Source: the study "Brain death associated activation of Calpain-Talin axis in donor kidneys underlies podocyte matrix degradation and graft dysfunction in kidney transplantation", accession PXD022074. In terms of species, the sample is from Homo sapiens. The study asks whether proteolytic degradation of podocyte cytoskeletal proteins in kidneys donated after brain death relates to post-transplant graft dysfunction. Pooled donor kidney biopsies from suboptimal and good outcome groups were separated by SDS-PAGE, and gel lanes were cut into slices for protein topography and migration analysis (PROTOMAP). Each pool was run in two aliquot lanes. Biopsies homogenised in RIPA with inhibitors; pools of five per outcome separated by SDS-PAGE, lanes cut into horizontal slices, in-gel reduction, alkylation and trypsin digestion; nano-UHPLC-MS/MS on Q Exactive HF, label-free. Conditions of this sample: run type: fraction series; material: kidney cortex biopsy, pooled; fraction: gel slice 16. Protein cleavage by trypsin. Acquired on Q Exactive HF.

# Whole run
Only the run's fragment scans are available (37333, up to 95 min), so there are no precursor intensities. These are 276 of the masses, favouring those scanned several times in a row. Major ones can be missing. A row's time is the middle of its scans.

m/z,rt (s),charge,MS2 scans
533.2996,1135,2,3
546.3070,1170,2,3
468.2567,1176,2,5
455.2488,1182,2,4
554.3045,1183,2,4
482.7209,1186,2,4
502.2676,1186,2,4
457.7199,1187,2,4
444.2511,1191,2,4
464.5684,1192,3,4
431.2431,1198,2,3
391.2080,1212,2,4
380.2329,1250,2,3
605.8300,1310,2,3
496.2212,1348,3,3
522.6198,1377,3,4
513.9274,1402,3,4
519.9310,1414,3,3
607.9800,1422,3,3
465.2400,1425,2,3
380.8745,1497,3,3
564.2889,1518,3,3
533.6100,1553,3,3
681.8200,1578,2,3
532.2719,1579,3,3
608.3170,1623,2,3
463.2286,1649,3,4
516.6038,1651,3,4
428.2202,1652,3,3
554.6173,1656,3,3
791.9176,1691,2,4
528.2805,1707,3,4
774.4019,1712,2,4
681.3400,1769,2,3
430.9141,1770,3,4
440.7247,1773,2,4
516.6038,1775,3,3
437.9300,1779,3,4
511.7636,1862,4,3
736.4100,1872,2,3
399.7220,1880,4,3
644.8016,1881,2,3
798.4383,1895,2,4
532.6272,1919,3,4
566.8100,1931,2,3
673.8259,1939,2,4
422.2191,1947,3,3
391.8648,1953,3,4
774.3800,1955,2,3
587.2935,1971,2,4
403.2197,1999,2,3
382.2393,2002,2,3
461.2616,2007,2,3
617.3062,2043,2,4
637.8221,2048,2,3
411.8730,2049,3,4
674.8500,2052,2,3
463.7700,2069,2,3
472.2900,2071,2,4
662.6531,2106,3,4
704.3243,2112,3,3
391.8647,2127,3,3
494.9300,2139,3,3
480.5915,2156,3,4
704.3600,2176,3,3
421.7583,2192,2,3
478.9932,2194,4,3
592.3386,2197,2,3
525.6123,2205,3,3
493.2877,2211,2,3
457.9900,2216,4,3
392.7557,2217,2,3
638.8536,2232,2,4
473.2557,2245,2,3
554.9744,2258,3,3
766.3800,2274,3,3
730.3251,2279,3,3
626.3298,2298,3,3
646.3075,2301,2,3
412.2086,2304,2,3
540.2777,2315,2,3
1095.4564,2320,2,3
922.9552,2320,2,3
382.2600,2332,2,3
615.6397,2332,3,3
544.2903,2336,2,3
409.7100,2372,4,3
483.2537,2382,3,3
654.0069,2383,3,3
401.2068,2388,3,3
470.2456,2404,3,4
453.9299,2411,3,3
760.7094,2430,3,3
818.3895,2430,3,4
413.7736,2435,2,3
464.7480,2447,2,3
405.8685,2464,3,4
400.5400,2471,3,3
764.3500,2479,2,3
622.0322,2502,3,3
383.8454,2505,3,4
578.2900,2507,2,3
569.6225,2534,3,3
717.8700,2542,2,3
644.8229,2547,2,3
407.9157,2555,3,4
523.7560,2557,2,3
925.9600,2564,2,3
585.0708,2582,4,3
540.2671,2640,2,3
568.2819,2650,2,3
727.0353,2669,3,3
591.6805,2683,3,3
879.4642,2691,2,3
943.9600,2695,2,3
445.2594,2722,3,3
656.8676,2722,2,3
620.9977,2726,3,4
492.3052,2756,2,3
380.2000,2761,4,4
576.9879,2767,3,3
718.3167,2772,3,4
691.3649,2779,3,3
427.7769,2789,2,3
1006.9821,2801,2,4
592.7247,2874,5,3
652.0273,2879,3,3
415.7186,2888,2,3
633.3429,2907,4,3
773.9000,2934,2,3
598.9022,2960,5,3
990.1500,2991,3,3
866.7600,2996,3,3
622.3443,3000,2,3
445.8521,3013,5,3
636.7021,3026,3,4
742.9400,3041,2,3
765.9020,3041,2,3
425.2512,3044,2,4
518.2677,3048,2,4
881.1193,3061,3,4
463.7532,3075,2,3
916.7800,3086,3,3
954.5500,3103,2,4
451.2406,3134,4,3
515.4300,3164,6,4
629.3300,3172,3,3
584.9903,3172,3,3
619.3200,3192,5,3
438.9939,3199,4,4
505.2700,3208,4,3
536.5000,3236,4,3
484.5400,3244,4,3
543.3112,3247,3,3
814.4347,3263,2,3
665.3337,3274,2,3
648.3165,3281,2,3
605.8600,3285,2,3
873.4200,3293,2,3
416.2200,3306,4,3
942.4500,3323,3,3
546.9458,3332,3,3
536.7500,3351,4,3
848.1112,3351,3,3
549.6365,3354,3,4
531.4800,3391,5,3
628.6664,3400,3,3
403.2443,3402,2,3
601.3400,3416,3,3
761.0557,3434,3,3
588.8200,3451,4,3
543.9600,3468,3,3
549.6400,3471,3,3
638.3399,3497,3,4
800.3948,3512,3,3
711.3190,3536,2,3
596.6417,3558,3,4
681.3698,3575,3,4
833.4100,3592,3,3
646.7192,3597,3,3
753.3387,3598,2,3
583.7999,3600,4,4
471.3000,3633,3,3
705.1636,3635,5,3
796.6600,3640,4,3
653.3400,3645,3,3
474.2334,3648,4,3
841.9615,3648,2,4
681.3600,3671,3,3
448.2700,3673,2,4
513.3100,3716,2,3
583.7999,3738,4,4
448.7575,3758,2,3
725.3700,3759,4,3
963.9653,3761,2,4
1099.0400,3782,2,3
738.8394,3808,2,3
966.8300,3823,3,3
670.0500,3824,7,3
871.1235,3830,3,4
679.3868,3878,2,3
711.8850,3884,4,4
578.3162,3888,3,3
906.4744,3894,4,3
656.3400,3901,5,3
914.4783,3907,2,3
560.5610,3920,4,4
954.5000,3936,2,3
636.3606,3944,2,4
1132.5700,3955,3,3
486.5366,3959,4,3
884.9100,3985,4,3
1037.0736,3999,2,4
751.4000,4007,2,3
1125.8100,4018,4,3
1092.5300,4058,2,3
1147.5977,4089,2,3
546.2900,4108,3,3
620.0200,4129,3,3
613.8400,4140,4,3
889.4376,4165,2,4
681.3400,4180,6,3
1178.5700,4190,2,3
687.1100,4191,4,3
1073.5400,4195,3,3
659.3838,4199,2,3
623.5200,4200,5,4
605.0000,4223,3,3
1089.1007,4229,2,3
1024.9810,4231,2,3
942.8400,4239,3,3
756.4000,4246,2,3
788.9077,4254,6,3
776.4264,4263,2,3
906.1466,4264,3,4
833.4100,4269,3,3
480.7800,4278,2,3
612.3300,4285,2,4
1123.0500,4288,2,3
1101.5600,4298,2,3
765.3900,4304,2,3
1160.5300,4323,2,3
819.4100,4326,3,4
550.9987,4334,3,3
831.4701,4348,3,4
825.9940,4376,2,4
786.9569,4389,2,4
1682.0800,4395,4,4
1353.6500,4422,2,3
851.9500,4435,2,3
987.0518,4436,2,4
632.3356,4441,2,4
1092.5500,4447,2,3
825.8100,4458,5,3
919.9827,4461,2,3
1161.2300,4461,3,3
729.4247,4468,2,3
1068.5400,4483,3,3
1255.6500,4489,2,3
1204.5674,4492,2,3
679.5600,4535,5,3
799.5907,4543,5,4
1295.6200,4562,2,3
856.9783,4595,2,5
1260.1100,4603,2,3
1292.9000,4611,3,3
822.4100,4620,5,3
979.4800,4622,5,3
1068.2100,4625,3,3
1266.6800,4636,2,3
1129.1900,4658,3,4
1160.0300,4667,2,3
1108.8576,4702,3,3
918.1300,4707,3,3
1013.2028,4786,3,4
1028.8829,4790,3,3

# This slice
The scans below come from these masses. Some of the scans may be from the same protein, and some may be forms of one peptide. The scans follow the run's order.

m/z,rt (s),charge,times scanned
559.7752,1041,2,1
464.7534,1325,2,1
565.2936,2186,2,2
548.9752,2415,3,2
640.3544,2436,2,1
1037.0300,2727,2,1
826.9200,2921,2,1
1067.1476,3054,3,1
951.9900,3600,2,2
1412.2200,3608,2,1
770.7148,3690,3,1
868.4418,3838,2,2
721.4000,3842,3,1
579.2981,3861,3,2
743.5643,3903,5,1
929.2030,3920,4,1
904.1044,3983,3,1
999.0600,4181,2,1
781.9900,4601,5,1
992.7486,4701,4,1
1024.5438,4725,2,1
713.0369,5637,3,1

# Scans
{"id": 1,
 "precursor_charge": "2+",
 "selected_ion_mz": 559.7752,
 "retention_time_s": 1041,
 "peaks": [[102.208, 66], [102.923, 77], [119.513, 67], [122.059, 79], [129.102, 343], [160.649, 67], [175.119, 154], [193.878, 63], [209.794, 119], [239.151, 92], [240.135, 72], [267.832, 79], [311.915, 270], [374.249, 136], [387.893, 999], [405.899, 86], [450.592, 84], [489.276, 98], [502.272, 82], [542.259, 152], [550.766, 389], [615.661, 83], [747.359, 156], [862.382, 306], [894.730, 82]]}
Best hit: QKDEEDKAR
Est. probability: 99%
Next best: none close
Peaks accounted for:
- y1+, 175.119
- b2-H2O+, 239.151
- b2-NH3+, 240.135
- y3+, 374.249
- y4+, 489.276
- p-H2O++, 550.766
- y6+, 747.359
- y7+, 862.382

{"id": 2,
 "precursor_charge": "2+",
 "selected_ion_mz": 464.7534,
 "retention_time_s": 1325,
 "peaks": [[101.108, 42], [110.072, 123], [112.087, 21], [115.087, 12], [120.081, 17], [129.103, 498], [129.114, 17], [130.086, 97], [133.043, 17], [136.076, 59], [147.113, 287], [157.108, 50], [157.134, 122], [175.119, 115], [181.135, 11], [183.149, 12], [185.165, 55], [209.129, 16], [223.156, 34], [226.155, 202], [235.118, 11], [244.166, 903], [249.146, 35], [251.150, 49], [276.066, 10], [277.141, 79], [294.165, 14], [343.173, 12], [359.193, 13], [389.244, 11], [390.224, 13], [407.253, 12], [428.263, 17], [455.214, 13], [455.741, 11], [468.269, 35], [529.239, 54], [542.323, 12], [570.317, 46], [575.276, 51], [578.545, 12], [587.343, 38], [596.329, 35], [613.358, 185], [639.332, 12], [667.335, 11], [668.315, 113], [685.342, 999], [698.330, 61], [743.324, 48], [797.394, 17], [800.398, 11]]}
Best hit: RHLYDPK
Est. probability: 99%
Next best: none close
Peaks accounted for:
- imm(K), 101.108
- imm(H), 110.072
- imm(R-NH3), 112.087
- y1-H2O+, 129.103
- a1+, 129.114
- y1-NH3+, 130.086
- imm(Y), 136.076
- y1+, 147.113
- internal HL-CO, 223.156
- y2-H2O+, 226.155
- y2+, 244.166
- internal HL, 251.150
- b2-NH3+, 277.141
- b2+, 294.165
- b5++, 343.173
- y3+, 359.193
- b3-H2O+, 389.244
- b3-NH3+, 390.224
- b3+, 407.253
- internal HLYD, 529.239
- a4+, 542.323
- b4+, 570.317
- b5-H2O+, 667.335
- b5-NH3+, 668.315
- b5+, 685.342

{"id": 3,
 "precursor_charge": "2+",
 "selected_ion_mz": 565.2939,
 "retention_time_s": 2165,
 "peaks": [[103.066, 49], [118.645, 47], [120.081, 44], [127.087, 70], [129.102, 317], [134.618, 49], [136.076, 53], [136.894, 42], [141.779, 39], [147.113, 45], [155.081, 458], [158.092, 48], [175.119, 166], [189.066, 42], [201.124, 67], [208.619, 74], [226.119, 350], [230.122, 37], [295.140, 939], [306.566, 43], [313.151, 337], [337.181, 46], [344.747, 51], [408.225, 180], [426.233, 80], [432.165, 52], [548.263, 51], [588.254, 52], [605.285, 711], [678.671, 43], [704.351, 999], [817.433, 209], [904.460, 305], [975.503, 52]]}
Best hit: (+26.02)-AGASIVGVNC(+57.02)R
Est. probability: 90%
Next best: none close
Peaks accounted for:
- a2+, 127.087
- b2+, 155.081
- y1-NH3+, 158.092
- y1+, 175.119
- internal SI, 201.124
- b3+, 226.119
- b4-H2O+, 295.140
- b4+, 313.151
- b5-H2O+, 408.225
- b5+, 426.233
- y3-NH3+, 432.165
- y4+, 548.263
- y5-NH3+, 588.254
- y5+, 605.285
- y6+, 704.351
- y7+, 817.433
- y8+, 904.460
- y9+, 975.503

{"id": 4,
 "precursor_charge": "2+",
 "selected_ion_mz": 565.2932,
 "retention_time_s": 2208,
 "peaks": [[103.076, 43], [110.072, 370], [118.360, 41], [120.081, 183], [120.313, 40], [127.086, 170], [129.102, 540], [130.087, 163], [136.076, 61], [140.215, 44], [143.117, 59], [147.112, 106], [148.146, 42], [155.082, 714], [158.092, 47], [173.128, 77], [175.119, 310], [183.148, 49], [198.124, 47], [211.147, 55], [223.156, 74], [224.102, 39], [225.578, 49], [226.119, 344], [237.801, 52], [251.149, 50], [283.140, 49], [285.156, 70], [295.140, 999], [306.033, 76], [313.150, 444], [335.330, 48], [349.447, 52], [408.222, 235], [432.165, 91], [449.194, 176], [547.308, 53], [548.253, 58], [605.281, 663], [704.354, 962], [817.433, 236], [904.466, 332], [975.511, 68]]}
Same precursor as scan 3. The peaks in common include that scan's b4+, y1+, y4+, y5+, y6+, y7+, y8+ and y9+.
Best hit: (+26.02)-AGASIVGVNC(+57.02)R
Est. probability: 90%
Next best: none close
Peaks accounted for:
- a2+, 127.086
- b2+, 155.082
- y1-NH3+, 158.092
- y1+, 175.119
- a3+, 198.124
- b3+, 226.119
- a4+, 285.156
- b4-H2O+, 295.140
- b4+, 313.150
- b5-H2O+, 408.222
- y3-NH3+, 432.165
- y3+, 449.194
- y4+, 548.253
- y5+, 605.281
- y6+, 704.354
- y7+, 817.433
- y8+, 904.466
- y9+, 975.511

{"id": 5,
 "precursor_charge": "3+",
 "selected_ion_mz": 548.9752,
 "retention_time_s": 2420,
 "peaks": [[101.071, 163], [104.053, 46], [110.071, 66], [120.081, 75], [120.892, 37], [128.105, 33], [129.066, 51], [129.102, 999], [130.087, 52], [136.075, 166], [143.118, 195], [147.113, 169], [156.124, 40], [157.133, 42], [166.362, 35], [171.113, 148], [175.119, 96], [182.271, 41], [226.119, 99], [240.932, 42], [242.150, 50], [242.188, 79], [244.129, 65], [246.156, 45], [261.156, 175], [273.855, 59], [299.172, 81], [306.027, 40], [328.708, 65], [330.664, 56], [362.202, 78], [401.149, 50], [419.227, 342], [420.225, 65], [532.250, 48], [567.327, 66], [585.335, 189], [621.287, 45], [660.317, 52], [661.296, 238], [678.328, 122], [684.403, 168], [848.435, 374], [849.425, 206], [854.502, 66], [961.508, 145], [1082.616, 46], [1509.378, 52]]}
Best hit: LKAGQSVIGLQMGTNK
Est. probability: 99%
Next best: none close
Peaks accounted for:
- imm(Q), 101.071
- imm(M), 104.053
- internal AG, 129.066
- y1-H2O+, 129.102
- y1-NH3+, 130.087
- internal IG-CO, 143.118
- y1+, 147.113
- internal IG, 171.113
- internal LQ, 242.150
- b2+, 242.188
- y2-NH3+, 244.129
- y2+, 261.156
- internal GLQ, 299.172
- y6-H2O++, 330.664
- y3+, 362.202
- y4+, 419.227
- y5-H2O+, 532.250
- b6-H2O+, 567.327
- b6+, 585.335
- y6-H2O+, 660.317
- y6-NH3+, 661.296
- y6+, 678.328
- b7+, 684.403
- y8+, 848.435
- b9+, 854.502
- y9+, 961.508

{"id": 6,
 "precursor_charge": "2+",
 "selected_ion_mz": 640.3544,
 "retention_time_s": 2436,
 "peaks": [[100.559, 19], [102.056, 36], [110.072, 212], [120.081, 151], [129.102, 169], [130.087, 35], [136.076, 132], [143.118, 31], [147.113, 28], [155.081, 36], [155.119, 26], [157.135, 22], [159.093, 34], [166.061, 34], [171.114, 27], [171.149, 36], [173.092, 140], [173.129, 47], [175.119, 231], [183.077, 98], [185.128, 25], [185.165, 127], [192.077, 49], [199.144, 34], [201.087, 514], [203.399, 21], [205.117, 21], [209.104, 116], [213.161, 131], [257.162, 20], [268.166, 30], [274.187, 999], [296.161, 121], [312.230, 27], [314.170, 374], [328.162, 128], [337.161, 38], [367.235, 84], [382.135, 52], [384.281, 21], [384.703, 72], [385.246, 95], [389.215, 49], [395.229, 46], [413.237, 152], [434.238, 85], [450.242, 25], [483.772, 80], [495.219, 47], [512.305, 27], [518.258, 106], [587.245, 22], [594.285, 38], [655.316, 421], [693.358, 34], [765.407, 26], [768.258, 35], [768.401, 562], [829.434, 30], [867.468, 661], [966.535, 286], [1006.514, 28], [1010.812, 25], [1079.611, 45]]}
Best hit: EALVVLHEDVR
Est. probability: 99%
Next best: none close
Peaks accounted for:
- a1+, 102.056
- imm(H), 110.072
- internal AL-CO, 157.135
- internal VV-CO, 171.149
- a2+, 173.092
- y1+, 175.119
- b2-H2O+, 183.077
- internal AL, 185.128
- internal LV-CO, 185.165
- internal VV, 199.144
- b2+, 201.087
- internal LV, 213.161
- y2-NH3+, 257.162
- y2+, 274.187
- b3-H2O+, 296.161
- internal LVV, 312.230
- b3+, 314.170
- y5++, 328.162
- internal HED, 382.135
- y6++, 384.703
- a4+, 385.246
- y3+, 389.215
- b4-H2O+, 395.229
- b4+, 413.237
- y7++, 434.238
- y8++, 483.772
- internal LHED, 495.219
- b5+, 512.305
- y4+, 518.258
- y5+, 655.316
- y6+, 768.401
- y7+, 867.468
- y8+, 966.535
- b9+, 1006.514
- y9+, 1079.611

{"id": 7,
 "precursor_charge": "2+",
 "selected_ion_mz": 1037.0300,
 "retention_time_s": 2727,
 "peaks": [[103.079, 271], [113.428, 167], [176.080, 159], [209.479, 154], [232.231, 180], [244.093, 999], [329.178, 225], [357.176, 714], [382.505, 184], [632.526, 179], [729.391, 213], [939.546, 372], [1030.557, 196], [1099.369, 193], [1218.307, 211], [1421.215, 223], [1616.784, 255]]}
Best hit: GDALVAGGIC(+57.02)QTSIYKYQK via the M+1 peak
Est. probability: 90%
Next best: none close
Peaks accounted for:
- b3+, 244.093
- b4+, 357.176
- y5+, 729.391
- y8+, 1030.557

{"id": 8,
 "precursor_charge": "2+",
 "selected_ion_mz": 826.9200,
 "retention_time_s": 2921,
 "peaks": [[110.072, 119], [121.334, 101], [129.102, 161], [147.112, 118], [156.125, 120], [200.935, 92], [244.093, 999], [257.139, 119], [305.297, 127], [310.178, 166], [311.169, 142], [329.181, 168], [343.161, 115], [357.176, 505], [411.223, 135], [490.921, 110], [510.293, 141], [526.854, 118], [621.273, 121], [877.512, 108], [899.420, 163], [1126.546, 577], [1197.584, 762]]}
Best hit: GDALVAGGIC(+57.02)QTSIYK
Est. probability: 99%
Next best: none close
Peaks accounted for:
- y1-H2O+, 129.102
- y1+, 147.112
- b3+, 244.093
- y2+, 310.178
- a4+, 329.181
- b4+, 357.176
- y4+, 510.293
- y7+, 899.420
- y10+, 1126.546
- y11+, 1197.584

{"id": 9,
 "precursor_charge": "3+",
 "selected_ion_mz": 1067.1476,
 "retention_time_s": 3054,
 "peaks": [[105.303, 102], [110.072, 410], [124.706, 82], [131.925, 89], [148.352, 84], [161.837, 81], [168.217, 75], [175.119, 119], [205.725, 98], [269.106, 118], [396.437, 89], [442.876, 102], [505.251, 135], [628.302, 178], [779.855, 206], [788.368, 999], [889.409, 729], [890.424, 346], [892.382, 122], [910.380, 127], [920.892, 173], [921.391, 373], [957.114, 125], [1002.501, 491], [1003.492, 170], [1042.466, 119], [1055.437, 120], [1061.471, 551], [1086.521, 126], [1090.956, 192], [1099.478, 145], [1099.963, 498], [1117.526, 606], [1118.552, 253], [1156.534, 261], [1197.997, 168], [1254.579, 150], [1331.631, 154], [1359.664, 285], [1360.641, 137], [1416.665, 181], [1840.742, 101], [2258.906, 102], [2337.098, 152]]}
Best hit: ESDRPVAVTMC(+57.02)IGPEGDMHDITPGEC(+57.02)AVR
Est. probability: 90%
Next best: none close
Peaks accounted for:
- imm(H), 110.072
- y1+, 175.119
- internal MH, 269.106
- y4+, 505.251
- y7+, 788.368
- y8+, 889.409
- y16++, 892.382
- y17++, 920.892
- y17++ isotope, 921.391
- y9+, 1002.501
- p-NH3+++, 1061.471
- b10+, 1086.521
- b20-NH3++, 1090.956
- b20++, 1099.478
- y10+, 1117.526
- y11+, 1254.579
- a12+, 1331.631
- b12+, 1359.664
- b13+, 1416.665

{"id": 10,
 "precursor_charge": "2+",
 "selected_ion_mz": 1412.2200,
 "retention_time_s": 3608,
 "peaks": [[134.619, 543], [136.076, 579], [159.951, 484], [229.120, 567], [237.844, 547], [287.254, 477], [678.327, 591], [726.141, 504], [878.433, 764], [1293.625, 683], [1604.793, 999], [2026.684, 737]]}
Best hit: DIYDQKLTLQPVDNSTISLQMGTNK via the M+1 peak
Est. probability: 55%
Next best: anything else (confidence 45%)
Peaks accounted for:
- imm(Y), 136.076
- b2+, 229.120
- y6+, 678.327
- y8+, 878.433
- y12+, 1293.625
- y15+, 1604.793

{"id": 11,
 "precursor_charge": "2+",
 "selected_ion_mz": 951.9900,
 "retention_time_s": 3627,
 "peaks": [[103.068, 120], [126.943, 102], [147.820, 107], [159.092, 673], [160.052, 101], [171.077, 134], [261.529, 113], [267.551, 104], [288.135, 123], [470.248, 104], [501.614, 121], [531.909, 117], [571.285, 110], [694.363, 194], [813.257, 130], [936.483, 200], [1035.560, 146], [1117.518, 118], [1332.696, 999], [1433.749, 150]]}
Best hit: (+42.01)-AGLWTPEAVIEHPDAVR
Est. probability: 35%
Next best: anything else (confidence 65%)
Peaks accounted for:
- imm(W), 159.092
- b2+, 171.077
- internal WT, 288.135
- b4+, 470.248
- b5+, 571.285
- y6+, 694.363
- y8+, 936.483
- y9+, 1035.560
- y12+, 1332.696
- y13+, 1433.749

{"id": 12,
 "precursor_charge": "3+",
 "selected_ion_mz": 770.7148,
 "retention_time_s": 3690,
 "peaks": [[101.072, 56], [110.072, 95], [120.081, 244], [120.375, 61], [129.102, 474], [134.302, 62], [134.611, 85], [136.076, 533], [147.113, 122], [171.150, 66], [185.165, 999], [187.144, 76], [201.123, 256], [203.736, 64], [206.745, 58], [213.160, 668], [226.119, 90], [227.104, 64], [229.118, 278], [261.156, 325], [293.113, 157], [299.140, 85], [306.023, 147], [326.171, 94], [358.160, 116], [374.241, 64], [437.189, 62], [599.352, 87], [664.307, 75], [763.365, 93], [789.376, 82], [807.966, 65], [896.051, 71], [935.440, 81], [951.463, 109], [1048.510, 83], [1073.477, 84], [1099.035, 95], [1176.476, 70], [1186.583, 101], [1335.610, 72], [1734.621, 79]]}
Best hit: LVVEEYYEVLDHC(+57.02)SSILNK
Est. probability: 90%
Next best: none close
Peaks accounted for:
- imm(H), 110.072
- y1-H2O+, 129.102
- imm(Y), 136.076
- y1+, 147.113
- a2+, 185.165
- internal SI, 201.123
- b2+, 213.160
- internal VE, 229.118
- y2+, 261.156
- internal EY, 293.113
- internal VEE, 358.160
- y3+, 374.241
- y13++, 789.376
- y15++, 935.440
- y18++, 1099.035
- y10+, 1186.583

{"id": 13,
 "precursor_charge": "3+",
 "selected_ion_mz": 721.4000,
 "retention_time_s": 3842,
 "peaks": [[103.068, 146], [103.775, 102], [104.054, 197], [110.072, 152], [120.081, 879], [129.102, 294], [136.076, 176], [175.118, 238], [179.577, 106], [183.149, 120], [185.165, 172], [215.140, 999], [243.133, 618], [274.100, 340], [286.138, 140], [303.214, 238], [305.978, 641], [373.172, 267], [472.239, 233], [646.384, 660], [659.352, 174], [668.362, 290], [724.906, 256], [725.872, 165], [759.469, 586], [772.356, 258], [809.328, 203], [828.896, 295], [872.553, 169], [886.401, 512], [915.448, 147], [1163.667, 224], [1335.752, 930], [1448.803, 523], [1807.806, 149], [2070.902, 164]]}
Best hit: LESGEVVIGDGSFLITLEKR
Est. probability: 90%
Next best: none close
Peaks accounted for:
- imm(F), 120.081
- y1+, 175.118
- a2+, 215.140
- b2+, 243.133
- internal ESG, 274.100
- internal GEV, 286.138
- y2+, 303.214
- internal SGEV, 373.172
- y5+, 646.384
- y12-H2O++, 659.352
- y12++, 668.362
- y13++, 724.906
- y6+, 759.469
- y7+, 872.553
- y10+, 1163.667
- y13+, 1448.803

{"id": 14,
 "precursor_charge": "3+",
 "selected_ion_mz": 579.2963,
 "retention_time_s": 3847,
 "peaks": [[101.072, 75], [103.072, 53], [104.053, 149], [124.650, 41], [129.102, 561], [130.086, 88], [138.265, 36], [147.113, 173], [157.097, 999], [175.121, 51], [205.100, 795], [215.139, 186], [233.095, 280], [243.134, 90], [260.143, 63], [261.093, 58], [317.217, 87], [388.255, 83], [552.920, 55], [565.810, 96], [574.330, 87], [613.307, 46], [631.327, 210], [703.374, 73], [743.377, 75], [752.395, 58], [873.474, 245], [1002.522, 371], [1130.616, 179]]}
Best hit: TMELMKEGLEWAGLK
Est. probability: 99%
Next best: none close
Peaks accounted for:
- imm(M), 104.053
- y1-H2O+, 129.102
- y1-NH3+, 130.086
- y1+, 147.113
- a2+, 205.100
- internal EL-CO, 215.139
- b2+, 233.095
- internal EL, 243.134
- internal MK, 260.143
- y3+, 317.217
- y4+, 388.255
- y10++, 565.810
- y5+, 574.330
- y11++, 631.327
- y6+, 703.374
- y13++, 752.395
- y8+, 873.474
- y9+, 1002.522
- y10+, 1130.616

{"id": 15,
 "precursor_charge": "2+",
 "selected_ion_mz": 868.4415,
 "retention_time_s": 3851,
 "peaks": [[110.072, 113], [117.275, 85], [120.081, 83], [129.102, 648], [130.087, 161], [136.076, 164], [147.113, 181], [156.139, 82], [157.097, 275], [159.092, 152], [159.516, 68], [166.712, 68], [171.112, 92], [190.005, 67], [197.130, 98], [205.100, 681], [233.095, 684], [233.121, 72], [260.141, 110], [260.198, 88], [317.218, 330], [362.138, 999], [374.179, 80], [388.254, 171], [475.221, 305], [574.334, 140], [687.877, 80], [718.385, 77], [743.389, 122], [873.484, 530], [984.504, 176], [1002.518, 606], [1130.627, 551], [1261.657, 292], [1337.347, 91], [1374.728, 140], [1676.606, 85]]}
Same neutral mass as scan 14, in a different charge state and at about the same time. Shared peaks include scan 14's b2+, y1+, y3+, y4+, y5+, y8+, y9+ and y10+.
Best hit: TMELMKEGLEWAGLK
Est. probability: 99%
Next best: none close
Peaks accounted for:
- y1-H2O+, 129.102
- y1-NH3+, 130.087
- y1+, 147.113
- imm(W), 159.092
- internal GL, 171.112
- a2+, 205.100
- b2+, 233.095
- internal MK, 260.141
- y2+, 260.198
- y3+, 317.218
- b3+, 362.138
- y4+, 388.254
- b4+, 475.221
- y5+, 574.334
- y12++, 687.877
- y13-H2O++, 743.389
- y8+, 873.484
- y9-H2O+, 984.504
- y9+, 1002.518
- y10+, 1130.627
- y11+, 1261.657
- y12+, 1374.728

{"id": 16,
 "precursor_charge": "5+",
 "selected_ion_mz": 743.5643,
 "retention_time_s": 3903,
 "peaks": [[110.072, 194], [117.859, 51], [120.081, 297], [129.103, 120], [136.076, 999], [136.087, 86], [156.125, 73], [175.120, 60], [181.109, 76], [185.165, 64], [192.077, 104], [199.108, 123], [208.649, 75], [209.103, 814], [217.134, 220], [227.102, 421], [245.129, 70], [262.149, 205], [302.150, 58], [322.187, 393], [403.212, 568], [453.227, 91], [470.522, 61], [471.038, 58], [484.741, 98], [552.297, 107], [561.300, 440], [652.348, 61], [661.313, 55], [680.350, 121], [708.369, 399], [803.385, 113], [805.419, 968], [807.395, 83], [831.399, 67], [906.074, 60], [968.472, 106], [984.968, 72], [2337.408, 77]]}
Best hit: AHLMVQPLGFHAPDC(+57.02)GKEGFVDLPEYPFGLESR
Est. probability: 90%
Next best: none close
Peaks accounted for:
- imm(H), 110.072
- imm(F), 120.081
- imm(Y), 136.076
- y1+, 175.120
- a2+, 181.109
- internal PE-CO, 199.108
- b2+, 209.103
- internal PE, 227.102
- internal LM, 245.129
- y2+, 262.149
- internal PFG, 302.150
- b3+, 322.187
- y7++, 403.212
- b4+, 453.227
- y8++, 484.741
- b5+, 552.297
- y5+, 561.300
- b6+, 680.350
- y6+, 708.369
- y7+, 805.419
- y8+, 968.472

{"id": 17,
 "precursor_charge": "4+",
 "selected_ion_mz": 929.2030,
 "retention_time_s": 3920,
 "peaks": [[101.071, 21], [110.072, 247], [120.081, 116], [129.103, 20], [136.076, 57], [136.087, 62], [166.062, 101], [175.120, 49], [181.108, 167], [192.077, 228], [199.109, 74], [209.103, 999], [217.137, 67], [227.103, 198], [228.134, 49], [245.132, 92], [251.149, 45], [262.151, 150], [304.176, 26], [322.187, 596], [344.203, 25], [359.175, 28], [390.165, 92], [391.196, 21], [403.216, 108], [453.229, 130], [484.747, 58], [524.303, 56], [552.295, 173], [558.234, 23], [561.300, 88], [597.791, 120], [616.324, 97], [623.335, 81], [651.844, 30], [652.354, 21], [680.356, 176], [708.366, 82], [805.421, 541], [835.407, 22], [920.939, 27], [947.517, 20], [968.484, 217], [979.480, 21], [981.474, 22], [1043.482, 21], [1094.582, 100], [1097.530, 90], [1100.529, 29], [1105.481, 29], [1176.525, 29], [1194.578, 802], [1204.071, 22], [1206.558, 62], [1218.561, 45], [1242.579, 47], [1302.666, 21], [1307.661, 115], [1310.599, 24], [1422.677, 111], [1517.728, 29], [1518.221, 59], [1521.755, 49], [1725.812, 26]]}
The same neutral mass as scan 16, in a different charge state and at about the same time. Shared peaks include that scan's y1+, y2+, y5+, y6+, y7+, y7++, y8+ and y8++.
Best hit: AHLMVQPLGFHAPDC(+57.02)GKEGFVDLPEYPFGLESR
Est. probability: 99%
Next best: none close
Peaks accounted for:
- imm(Q), 101.071
- imm(H), 110.072
- imm(F), 120.081
- imm(Y), 136.076
- y1+, 175.120
- a2+, 181.108
- internal PE-CO, 199.109
- b2+, 209.103
- internal LM-CO, 217.137
- internal PE, 227.103
- internal VQ, 228.134
- internal LM, 245.132
- internal HL, 251.149
- y2+, 262.151
- b3-H2O+, 304.176
- b3+, 322.187
- internal LMV, 344.203
- internal MVQ, 359.175
- internal PEY, 390.165
- y3+, 391.196
- y7++, 403.216
- b4+, 453.229
- y8++, 484.747
- a5+, 524.303
- b5+, 552.295
- internal PDC(+57.02)GK, 558.234
- y5+, 561.300
- y10++, 597.791
- b11++, 616.324
- internal PLGFHA, 623.335
- b12++, 651.844
- b6+, 680.356
- y6+, 708.366
- y7+, 805.421
- b9+, 947.517
- y8+, 968.484
- b10+, 1094.582
- y9+, 1097.530
- y19++, 1100.529
- y10+, 1194.578
- b22++, 1204.071
- y21++, 1206.558
- b12+, 1302.666
- y11+, 1307.661
- y23++, 1310.599
- y12+, 1422.677
- y27++, 1517.728
- y27++ isotope, 1518.221
- y13+, 1521.755

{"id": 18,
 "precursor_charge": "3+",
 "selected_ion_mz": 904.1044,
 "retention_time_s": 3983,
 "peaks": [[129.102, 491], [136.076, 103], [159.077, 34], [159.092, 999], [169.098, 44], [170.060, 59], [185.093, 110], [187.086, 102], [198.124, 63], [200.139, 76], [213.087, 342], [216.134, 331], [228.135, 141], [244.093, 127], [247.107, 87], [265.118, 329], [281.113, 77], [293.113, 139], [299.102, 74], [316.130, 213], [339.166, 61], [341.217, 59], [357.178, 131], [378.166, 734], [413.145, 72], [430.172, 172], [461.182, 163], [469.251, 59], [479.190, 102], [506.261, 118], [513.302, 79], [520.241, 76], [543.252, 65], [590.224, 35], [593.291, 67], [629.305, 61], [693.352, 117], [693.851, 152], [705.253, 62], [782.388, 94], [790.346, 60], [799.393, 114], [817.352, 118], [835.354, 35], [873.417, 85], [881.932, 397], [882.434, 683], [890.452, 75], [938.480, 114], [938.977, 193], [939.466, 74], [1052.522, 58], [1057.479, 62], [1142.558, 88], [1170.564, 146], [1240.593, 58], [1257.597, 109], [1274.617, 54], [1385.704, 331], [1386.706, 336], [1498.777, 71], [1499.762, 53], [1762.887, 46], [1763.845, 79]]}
Best hit: EYWENLLPASGRPFC(+57.02)PSLSKPDF
Est. probability: 90%
Next best: none close
Peaks accounted for:
- imm(Y), 136.076
- imm(W), 159.092
- a2+, 265.118
- y2+, 281.113
- b2+, 293.113
- internal ENL-H2O, 339.166
- internal NLL, 341.217
- internal ENL, 357.178
- y3+, 378.166
- internal WEN, 430.172
- b3-H2O+, 461.182
- internal PASGR, 469.251
- b3+, 479.190
- y4+, 506.261
- internal PSLSK, 513.302
- internal WENL, 543.252
- b4-H2O+, 590.224
- y5+, 593.291
- b5-NH3+, 705.253
- b6-H2O+, 817.352
- b6+, 835.354
- y16-NH3++, 873.417
- y16++, 881.932
- y16++ isotope, 882.434
- y8+, 890.452
- y17++, 938.480
- y17++ isotope, 938.977

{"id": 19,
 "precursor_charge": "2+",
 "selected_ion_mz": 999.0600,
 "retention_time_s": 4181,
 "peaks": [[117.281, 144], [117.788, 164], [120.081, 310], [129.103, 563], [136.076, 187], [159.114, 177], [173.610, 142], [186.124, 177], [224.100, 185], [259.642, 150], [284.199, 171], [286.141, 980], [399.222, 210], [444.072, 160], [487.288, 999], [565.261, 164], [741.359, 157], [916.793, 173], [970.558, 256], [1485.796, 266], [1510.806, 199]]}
Best hit: DGIILC(+57.02)ELINKLQPGSVK
Est. probability: 90%
Next best: none close
Peaks accounted for:
- y1-H2O+, 129.103
- b3+, 286.141
- b4+, 399.222
- y5+, 487.288
- y9+, 970.558
- y13+, 1485.796
- b13+, 1510.806

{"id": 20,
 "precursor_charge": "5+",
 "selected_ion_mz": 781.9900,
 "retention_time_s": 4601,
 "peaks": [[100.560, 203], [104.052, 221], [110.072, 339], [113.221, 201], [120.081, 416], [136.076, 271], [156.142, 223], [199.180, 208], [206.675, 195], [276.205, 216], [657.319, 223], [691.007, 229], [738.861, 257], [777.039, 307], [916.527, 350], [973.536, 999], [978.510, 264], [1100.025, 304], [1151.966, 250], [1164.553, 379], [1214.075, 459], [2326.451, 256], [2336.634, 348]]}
Best hit: IASKYDHQAEEDLRNWIEEVTGM(+15.99)SIGPNFQLGLK via the M+1 peak
Est. probability: 60%
Next best: anything else (confidence 40%)
Peaks accounted for:
- imm(M), 104.052
- imm(H), 110.072
- imm(F), 120.081
- imm(Y), 136.076
- y8+, 916.527
- y9+, 973.536
- b18++, 1100.025
- b19++, 1164.553
- b20++, 1214.075

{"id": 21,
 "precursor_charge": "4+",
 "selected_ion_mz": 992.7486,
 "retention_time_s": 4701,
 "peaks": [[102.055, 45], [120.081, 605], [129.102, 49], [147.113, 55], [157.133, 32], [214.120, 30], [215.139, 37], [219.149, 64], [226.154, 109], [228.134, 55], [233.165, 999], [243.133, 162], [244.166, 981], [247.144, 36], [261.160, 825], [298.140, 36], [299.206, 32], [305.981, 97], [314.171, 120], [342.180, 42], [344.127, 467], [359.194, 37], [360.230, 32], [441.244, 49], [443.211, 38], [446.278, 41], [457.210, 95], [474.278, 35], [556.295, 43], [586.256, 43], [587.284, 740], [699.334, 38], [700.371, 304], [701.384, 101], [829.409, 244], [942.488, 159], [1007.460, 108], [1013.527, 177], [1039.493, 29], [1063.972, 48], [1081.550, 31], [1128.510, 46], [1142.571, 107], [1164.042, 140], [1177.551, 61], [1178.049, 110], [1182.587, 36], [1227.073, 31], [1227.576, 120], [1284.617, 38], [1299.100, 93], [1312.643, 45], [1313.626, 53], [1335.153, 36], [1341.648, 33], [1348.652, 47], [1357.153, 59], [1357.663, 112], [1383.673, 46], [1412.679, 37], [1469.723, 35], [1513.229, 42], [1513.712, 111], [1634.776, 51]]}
Best hit: IFVGGLNPEATEEKIREYFGEFGEIEAIELPMDPK
Est. probability: 90%
Next best: none close
Peaks accounted for:
- imm(E), 102.055
- imm(F), 120.081
- y1-H2O+, 129.102
- y1+, 147.113
- internal VGG, 214.120
- internal EI-CO, 215.139
- internal FV-CO, 219.149
- y2-H2O+, 226.154
- internal LN, 228.134
- a2+, 233.165
- internal EI, 243.133
- y2+, 244.166
- internal FV, 247.144
- b2+, 261.160
- internal PEA, 298.140
- internal IEA, 314.171
- y6-NH3++, 342.180
- internal PMD, 344.127
- y3+, 359.194
- b3+, 360.230
- internal EIEA, 443.211
- a5+, 446.278
- internal LPMD, 457.210
- b5+, 474.278
- y5+, 587.284
- y6+, 700.371
- y7+, 829.409
- y8+, 942.488
- y9+, 1013.527
- b11-H2O+, 1081.550
- y10+, 1142.571
- b24-NH3++, 1348.652
- b24++, 1357.153
- b13+, 1357.663
- b26-NH3++, 1469.723
- b29++, 1634.776

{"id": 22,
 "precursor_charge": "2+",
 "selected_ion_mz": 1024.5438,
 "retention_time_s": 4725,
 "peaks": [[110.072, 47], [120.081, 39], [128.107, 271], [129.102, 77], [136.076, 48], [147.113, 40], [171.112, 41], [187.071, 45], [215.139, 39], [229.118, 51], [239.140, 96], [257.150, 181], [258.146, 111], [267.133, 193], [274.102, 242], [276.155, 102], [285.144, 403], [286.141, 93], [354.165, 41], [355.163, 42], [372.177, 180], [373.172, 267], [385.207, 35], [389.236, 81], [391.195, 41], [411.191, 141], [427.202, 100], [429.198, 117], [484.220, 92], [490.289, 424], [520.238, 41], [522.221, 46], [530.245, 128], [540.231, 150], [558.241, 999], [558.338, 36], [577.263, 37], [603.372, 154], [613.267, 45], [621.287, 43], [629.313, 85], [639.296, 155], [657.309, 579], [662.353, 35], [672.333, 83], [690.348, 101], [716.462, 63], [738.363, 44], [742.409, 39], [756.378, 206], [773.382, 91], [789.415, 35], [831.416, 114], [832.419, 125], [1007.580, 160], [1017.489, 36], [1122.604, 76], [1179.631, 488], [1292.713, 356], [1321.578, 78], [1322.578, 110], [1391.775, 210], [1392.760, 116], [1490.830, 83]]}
Best hit: (+42.01)-LESGEVVIGDGSFLITLEK
Est. probability: 80%
Next best: anything else (confidence 20%)
Peaks accounted for:
- imm(F), 120.081
- a1+, 128.107
- y1-H2O+, 129.102
- y1+, 147.113
- internal IG, 171.112
- internal GE, 187.071
- internal IT, 215.139
- internal EV, 229.118
- a2+, 257.150
- y2-H2O+, 258.146
- b2-H2O+, 267.133
- internal ESG, 274.102
- y2+, 276.155
- b2+, 285.144
- internal GEV, 286.141
- b3-H2O+, 354.165
- b3+, 372.177
- internal SGEV, 373.172
- internal GEVV, 385.207
- y3+, 389.236
- b4-H2O+, 411.191
- b4+, 429.198
- y4+, 490.289
- a5+, 530.245
- b5-H2O+, 540.231
- b5+, 558.241
- y5+, 603.372
- a6+, 629.313
- b6-H2O+, 639.296
- b6+, 657.309
- y6+, 716.462
- b7-H2O+, 738.363
- b7+, 756.378
- y9+, 1007.580
- y10+, 1122.604
- y11+, 1179.631
- y12+, 1292.713
- y13+, 1391.775
- y14+, 1490.830

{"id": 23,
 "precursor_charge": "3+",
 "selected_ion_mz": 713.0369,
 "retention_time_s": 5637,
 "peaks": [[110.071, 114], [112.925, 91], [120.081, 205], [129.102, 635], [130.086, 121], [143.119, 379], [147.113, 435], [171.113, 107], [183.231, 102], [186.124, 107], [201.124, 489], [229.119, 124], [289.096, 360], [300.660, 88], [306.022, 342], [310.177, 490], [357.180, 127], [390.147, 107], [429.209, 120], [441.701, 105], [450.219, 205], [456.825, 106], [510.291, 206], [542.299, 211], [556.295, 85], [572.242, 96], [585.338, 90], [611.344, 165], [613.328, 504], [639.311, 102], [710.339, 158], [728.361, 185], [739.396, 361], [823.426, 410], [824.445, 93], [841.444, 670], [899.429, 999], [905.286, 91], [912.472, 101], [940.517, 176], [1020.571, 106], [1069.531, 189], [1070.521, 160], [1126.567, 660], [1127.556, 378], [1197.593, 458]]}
Compared with scan 8, this peptide measures about 484.26 Da heavier. Shared peaks include that scan's y1+, y2+, y4+, y7+, y10+ and y11+. Shifted by that mass: scan 8's b3+ to 728.361 (b8+ here), b4+ to 841.444 (b9+ here).
Best hit: EVAGKGDALVAGGIC(+57.02)QTSIYK
Est. probability: 99%
Next best: none close
Peaks accounted for:
- y1-H2O+, 129.102
- y1-NH3+, 130.086
- internal VA-CO, 143.119
- y1+, 147.113
- internal VA, 171.113
- internal GK, 186.124
- a2+, 201.124
- b2+, 229.119
- internal C(+57.02)Q, 289.096
- y2+, 310.177
- b4+, 357.180
- internal C(+57.02)QT, 390.147
- y7-NH3++, 441.701
- y7++, 450.219
- y4+, 510.291
- b6+, 542.299
- y5+, 611.344
- b7-H2O+, 639.311
- b8-H2O+, 710.339
- b8+, 728.361
- y6+, 739.396
- b9-H2O+, 823.426
- b9+, 841.444
- y7+, 899.429
- b10+, 940.517
- y9+, 1069.531
- y10+, 1126.567
- y11+, 1197.593

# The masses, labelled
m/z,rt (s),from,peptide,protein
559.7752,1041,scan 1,QKDEEDKAR,AIP
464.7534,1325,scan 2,RHLYDPK,CNN3 (or a close relative)
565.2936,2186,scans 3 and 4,(+26.02)-AGASIVGVNC(+57.02)R,BHMT2
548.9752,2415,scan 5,LKAGQSVIGLQMGTNK,CNN3
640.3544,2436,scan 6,EALVVLHEDVR,ACSF2
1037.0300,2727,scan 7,GDALVAGGIC(+57.02)QTSIYKYQK via the M+1 peak,BHMT2
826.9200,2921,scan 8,GDALVAGGIC(+57.02)QTSIYK,BHMT2
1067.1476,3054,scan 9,ESDRPVAVTMC(+57.02)IGPEGDMHDITPGEC(+57.02)AVR,BHMT2
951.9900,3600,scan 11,(+42.01)-AGLWTPEAVIEHPDAVR (only a guess),"BHMT2, if the peptide is right"
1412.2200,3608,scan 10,DIYDQKLTLQPVDNSTISLQMGTNK via the M+1 peak (uncertain),"CNN3, if the peptide is right"
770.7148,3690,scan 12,LVVEEYYEVLDHC(+57.02)SSILNK,AIP
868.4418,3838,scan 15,TMELMKEGLEWAGLK,BHMT2
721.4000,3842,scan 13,LESGEVVIGDGSFLITLEKR,BHMT2
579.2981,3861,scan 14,TMELMKEGLEWAGLK,BHMT2
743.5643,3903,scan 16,AHLMVQPLGFHAPDC(+57.02)GKEGFVDLPEYPFGLESR,BHMT2
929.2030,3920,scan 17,AHLMVQPLGFHAPDC(+57.02)GKEGFVDLPEYPFGLESR,BHMT2
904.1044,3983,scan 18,EYWENLLPASGRPFC(+57.02)PSLSKPDF,BHMT2
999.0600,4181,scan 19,DGIILC(+57.02)ELINKLQPGSVK,CNN3
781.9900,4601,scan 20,IASKYDHQAEEDLRNWIEEVTGM(+15.99)SIGPNFQLGLK via the M+1 peak (uncertain),"CNN3, if the peptide is right"
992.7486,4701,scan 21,IFVGGLNPEATEEKIREYFGEFGEIEAIELPMDPK,a variant or close relative of HNRNPAB
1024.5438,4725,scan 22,(+42.01)-LESGEVVIGDGSFLITLEK (uncertain),"BHMT2, if the peptide is right"
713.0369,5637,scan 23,EVAGKGDALVAGGIC(+57.02)QTSIYK,BHMT2

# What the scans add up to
- Scans 1 and 12: 2 peptides of AH receptor-interacting protein (AIP, O00170). These scans cover residues 242-260 and 315-323 of its 330 residues.
- Scans 2, 5 and 19: 3 peptides of Calponin-3 (CNN3, Q15417). These scans cover residues 54-71, 157-172 and 186-192 of its 329 residues. 1 of the peptides could also come from a close relative. Scans 10 and 20 may belong here too.
- Scans 3, 4, 7, 8, 9, 13, 14, 15, 16, 17, 18 and 23: 9 peptides of S-methylmethionine--homocysteine S-methyltransferase BHMT2 (BHMT2, Q9H2M3). These scans cover residues 17-36, 100-123, 167-195, 199-209, 218-265 and 341-363 of its 363 residues. Scans 11 and 22 may belong here too.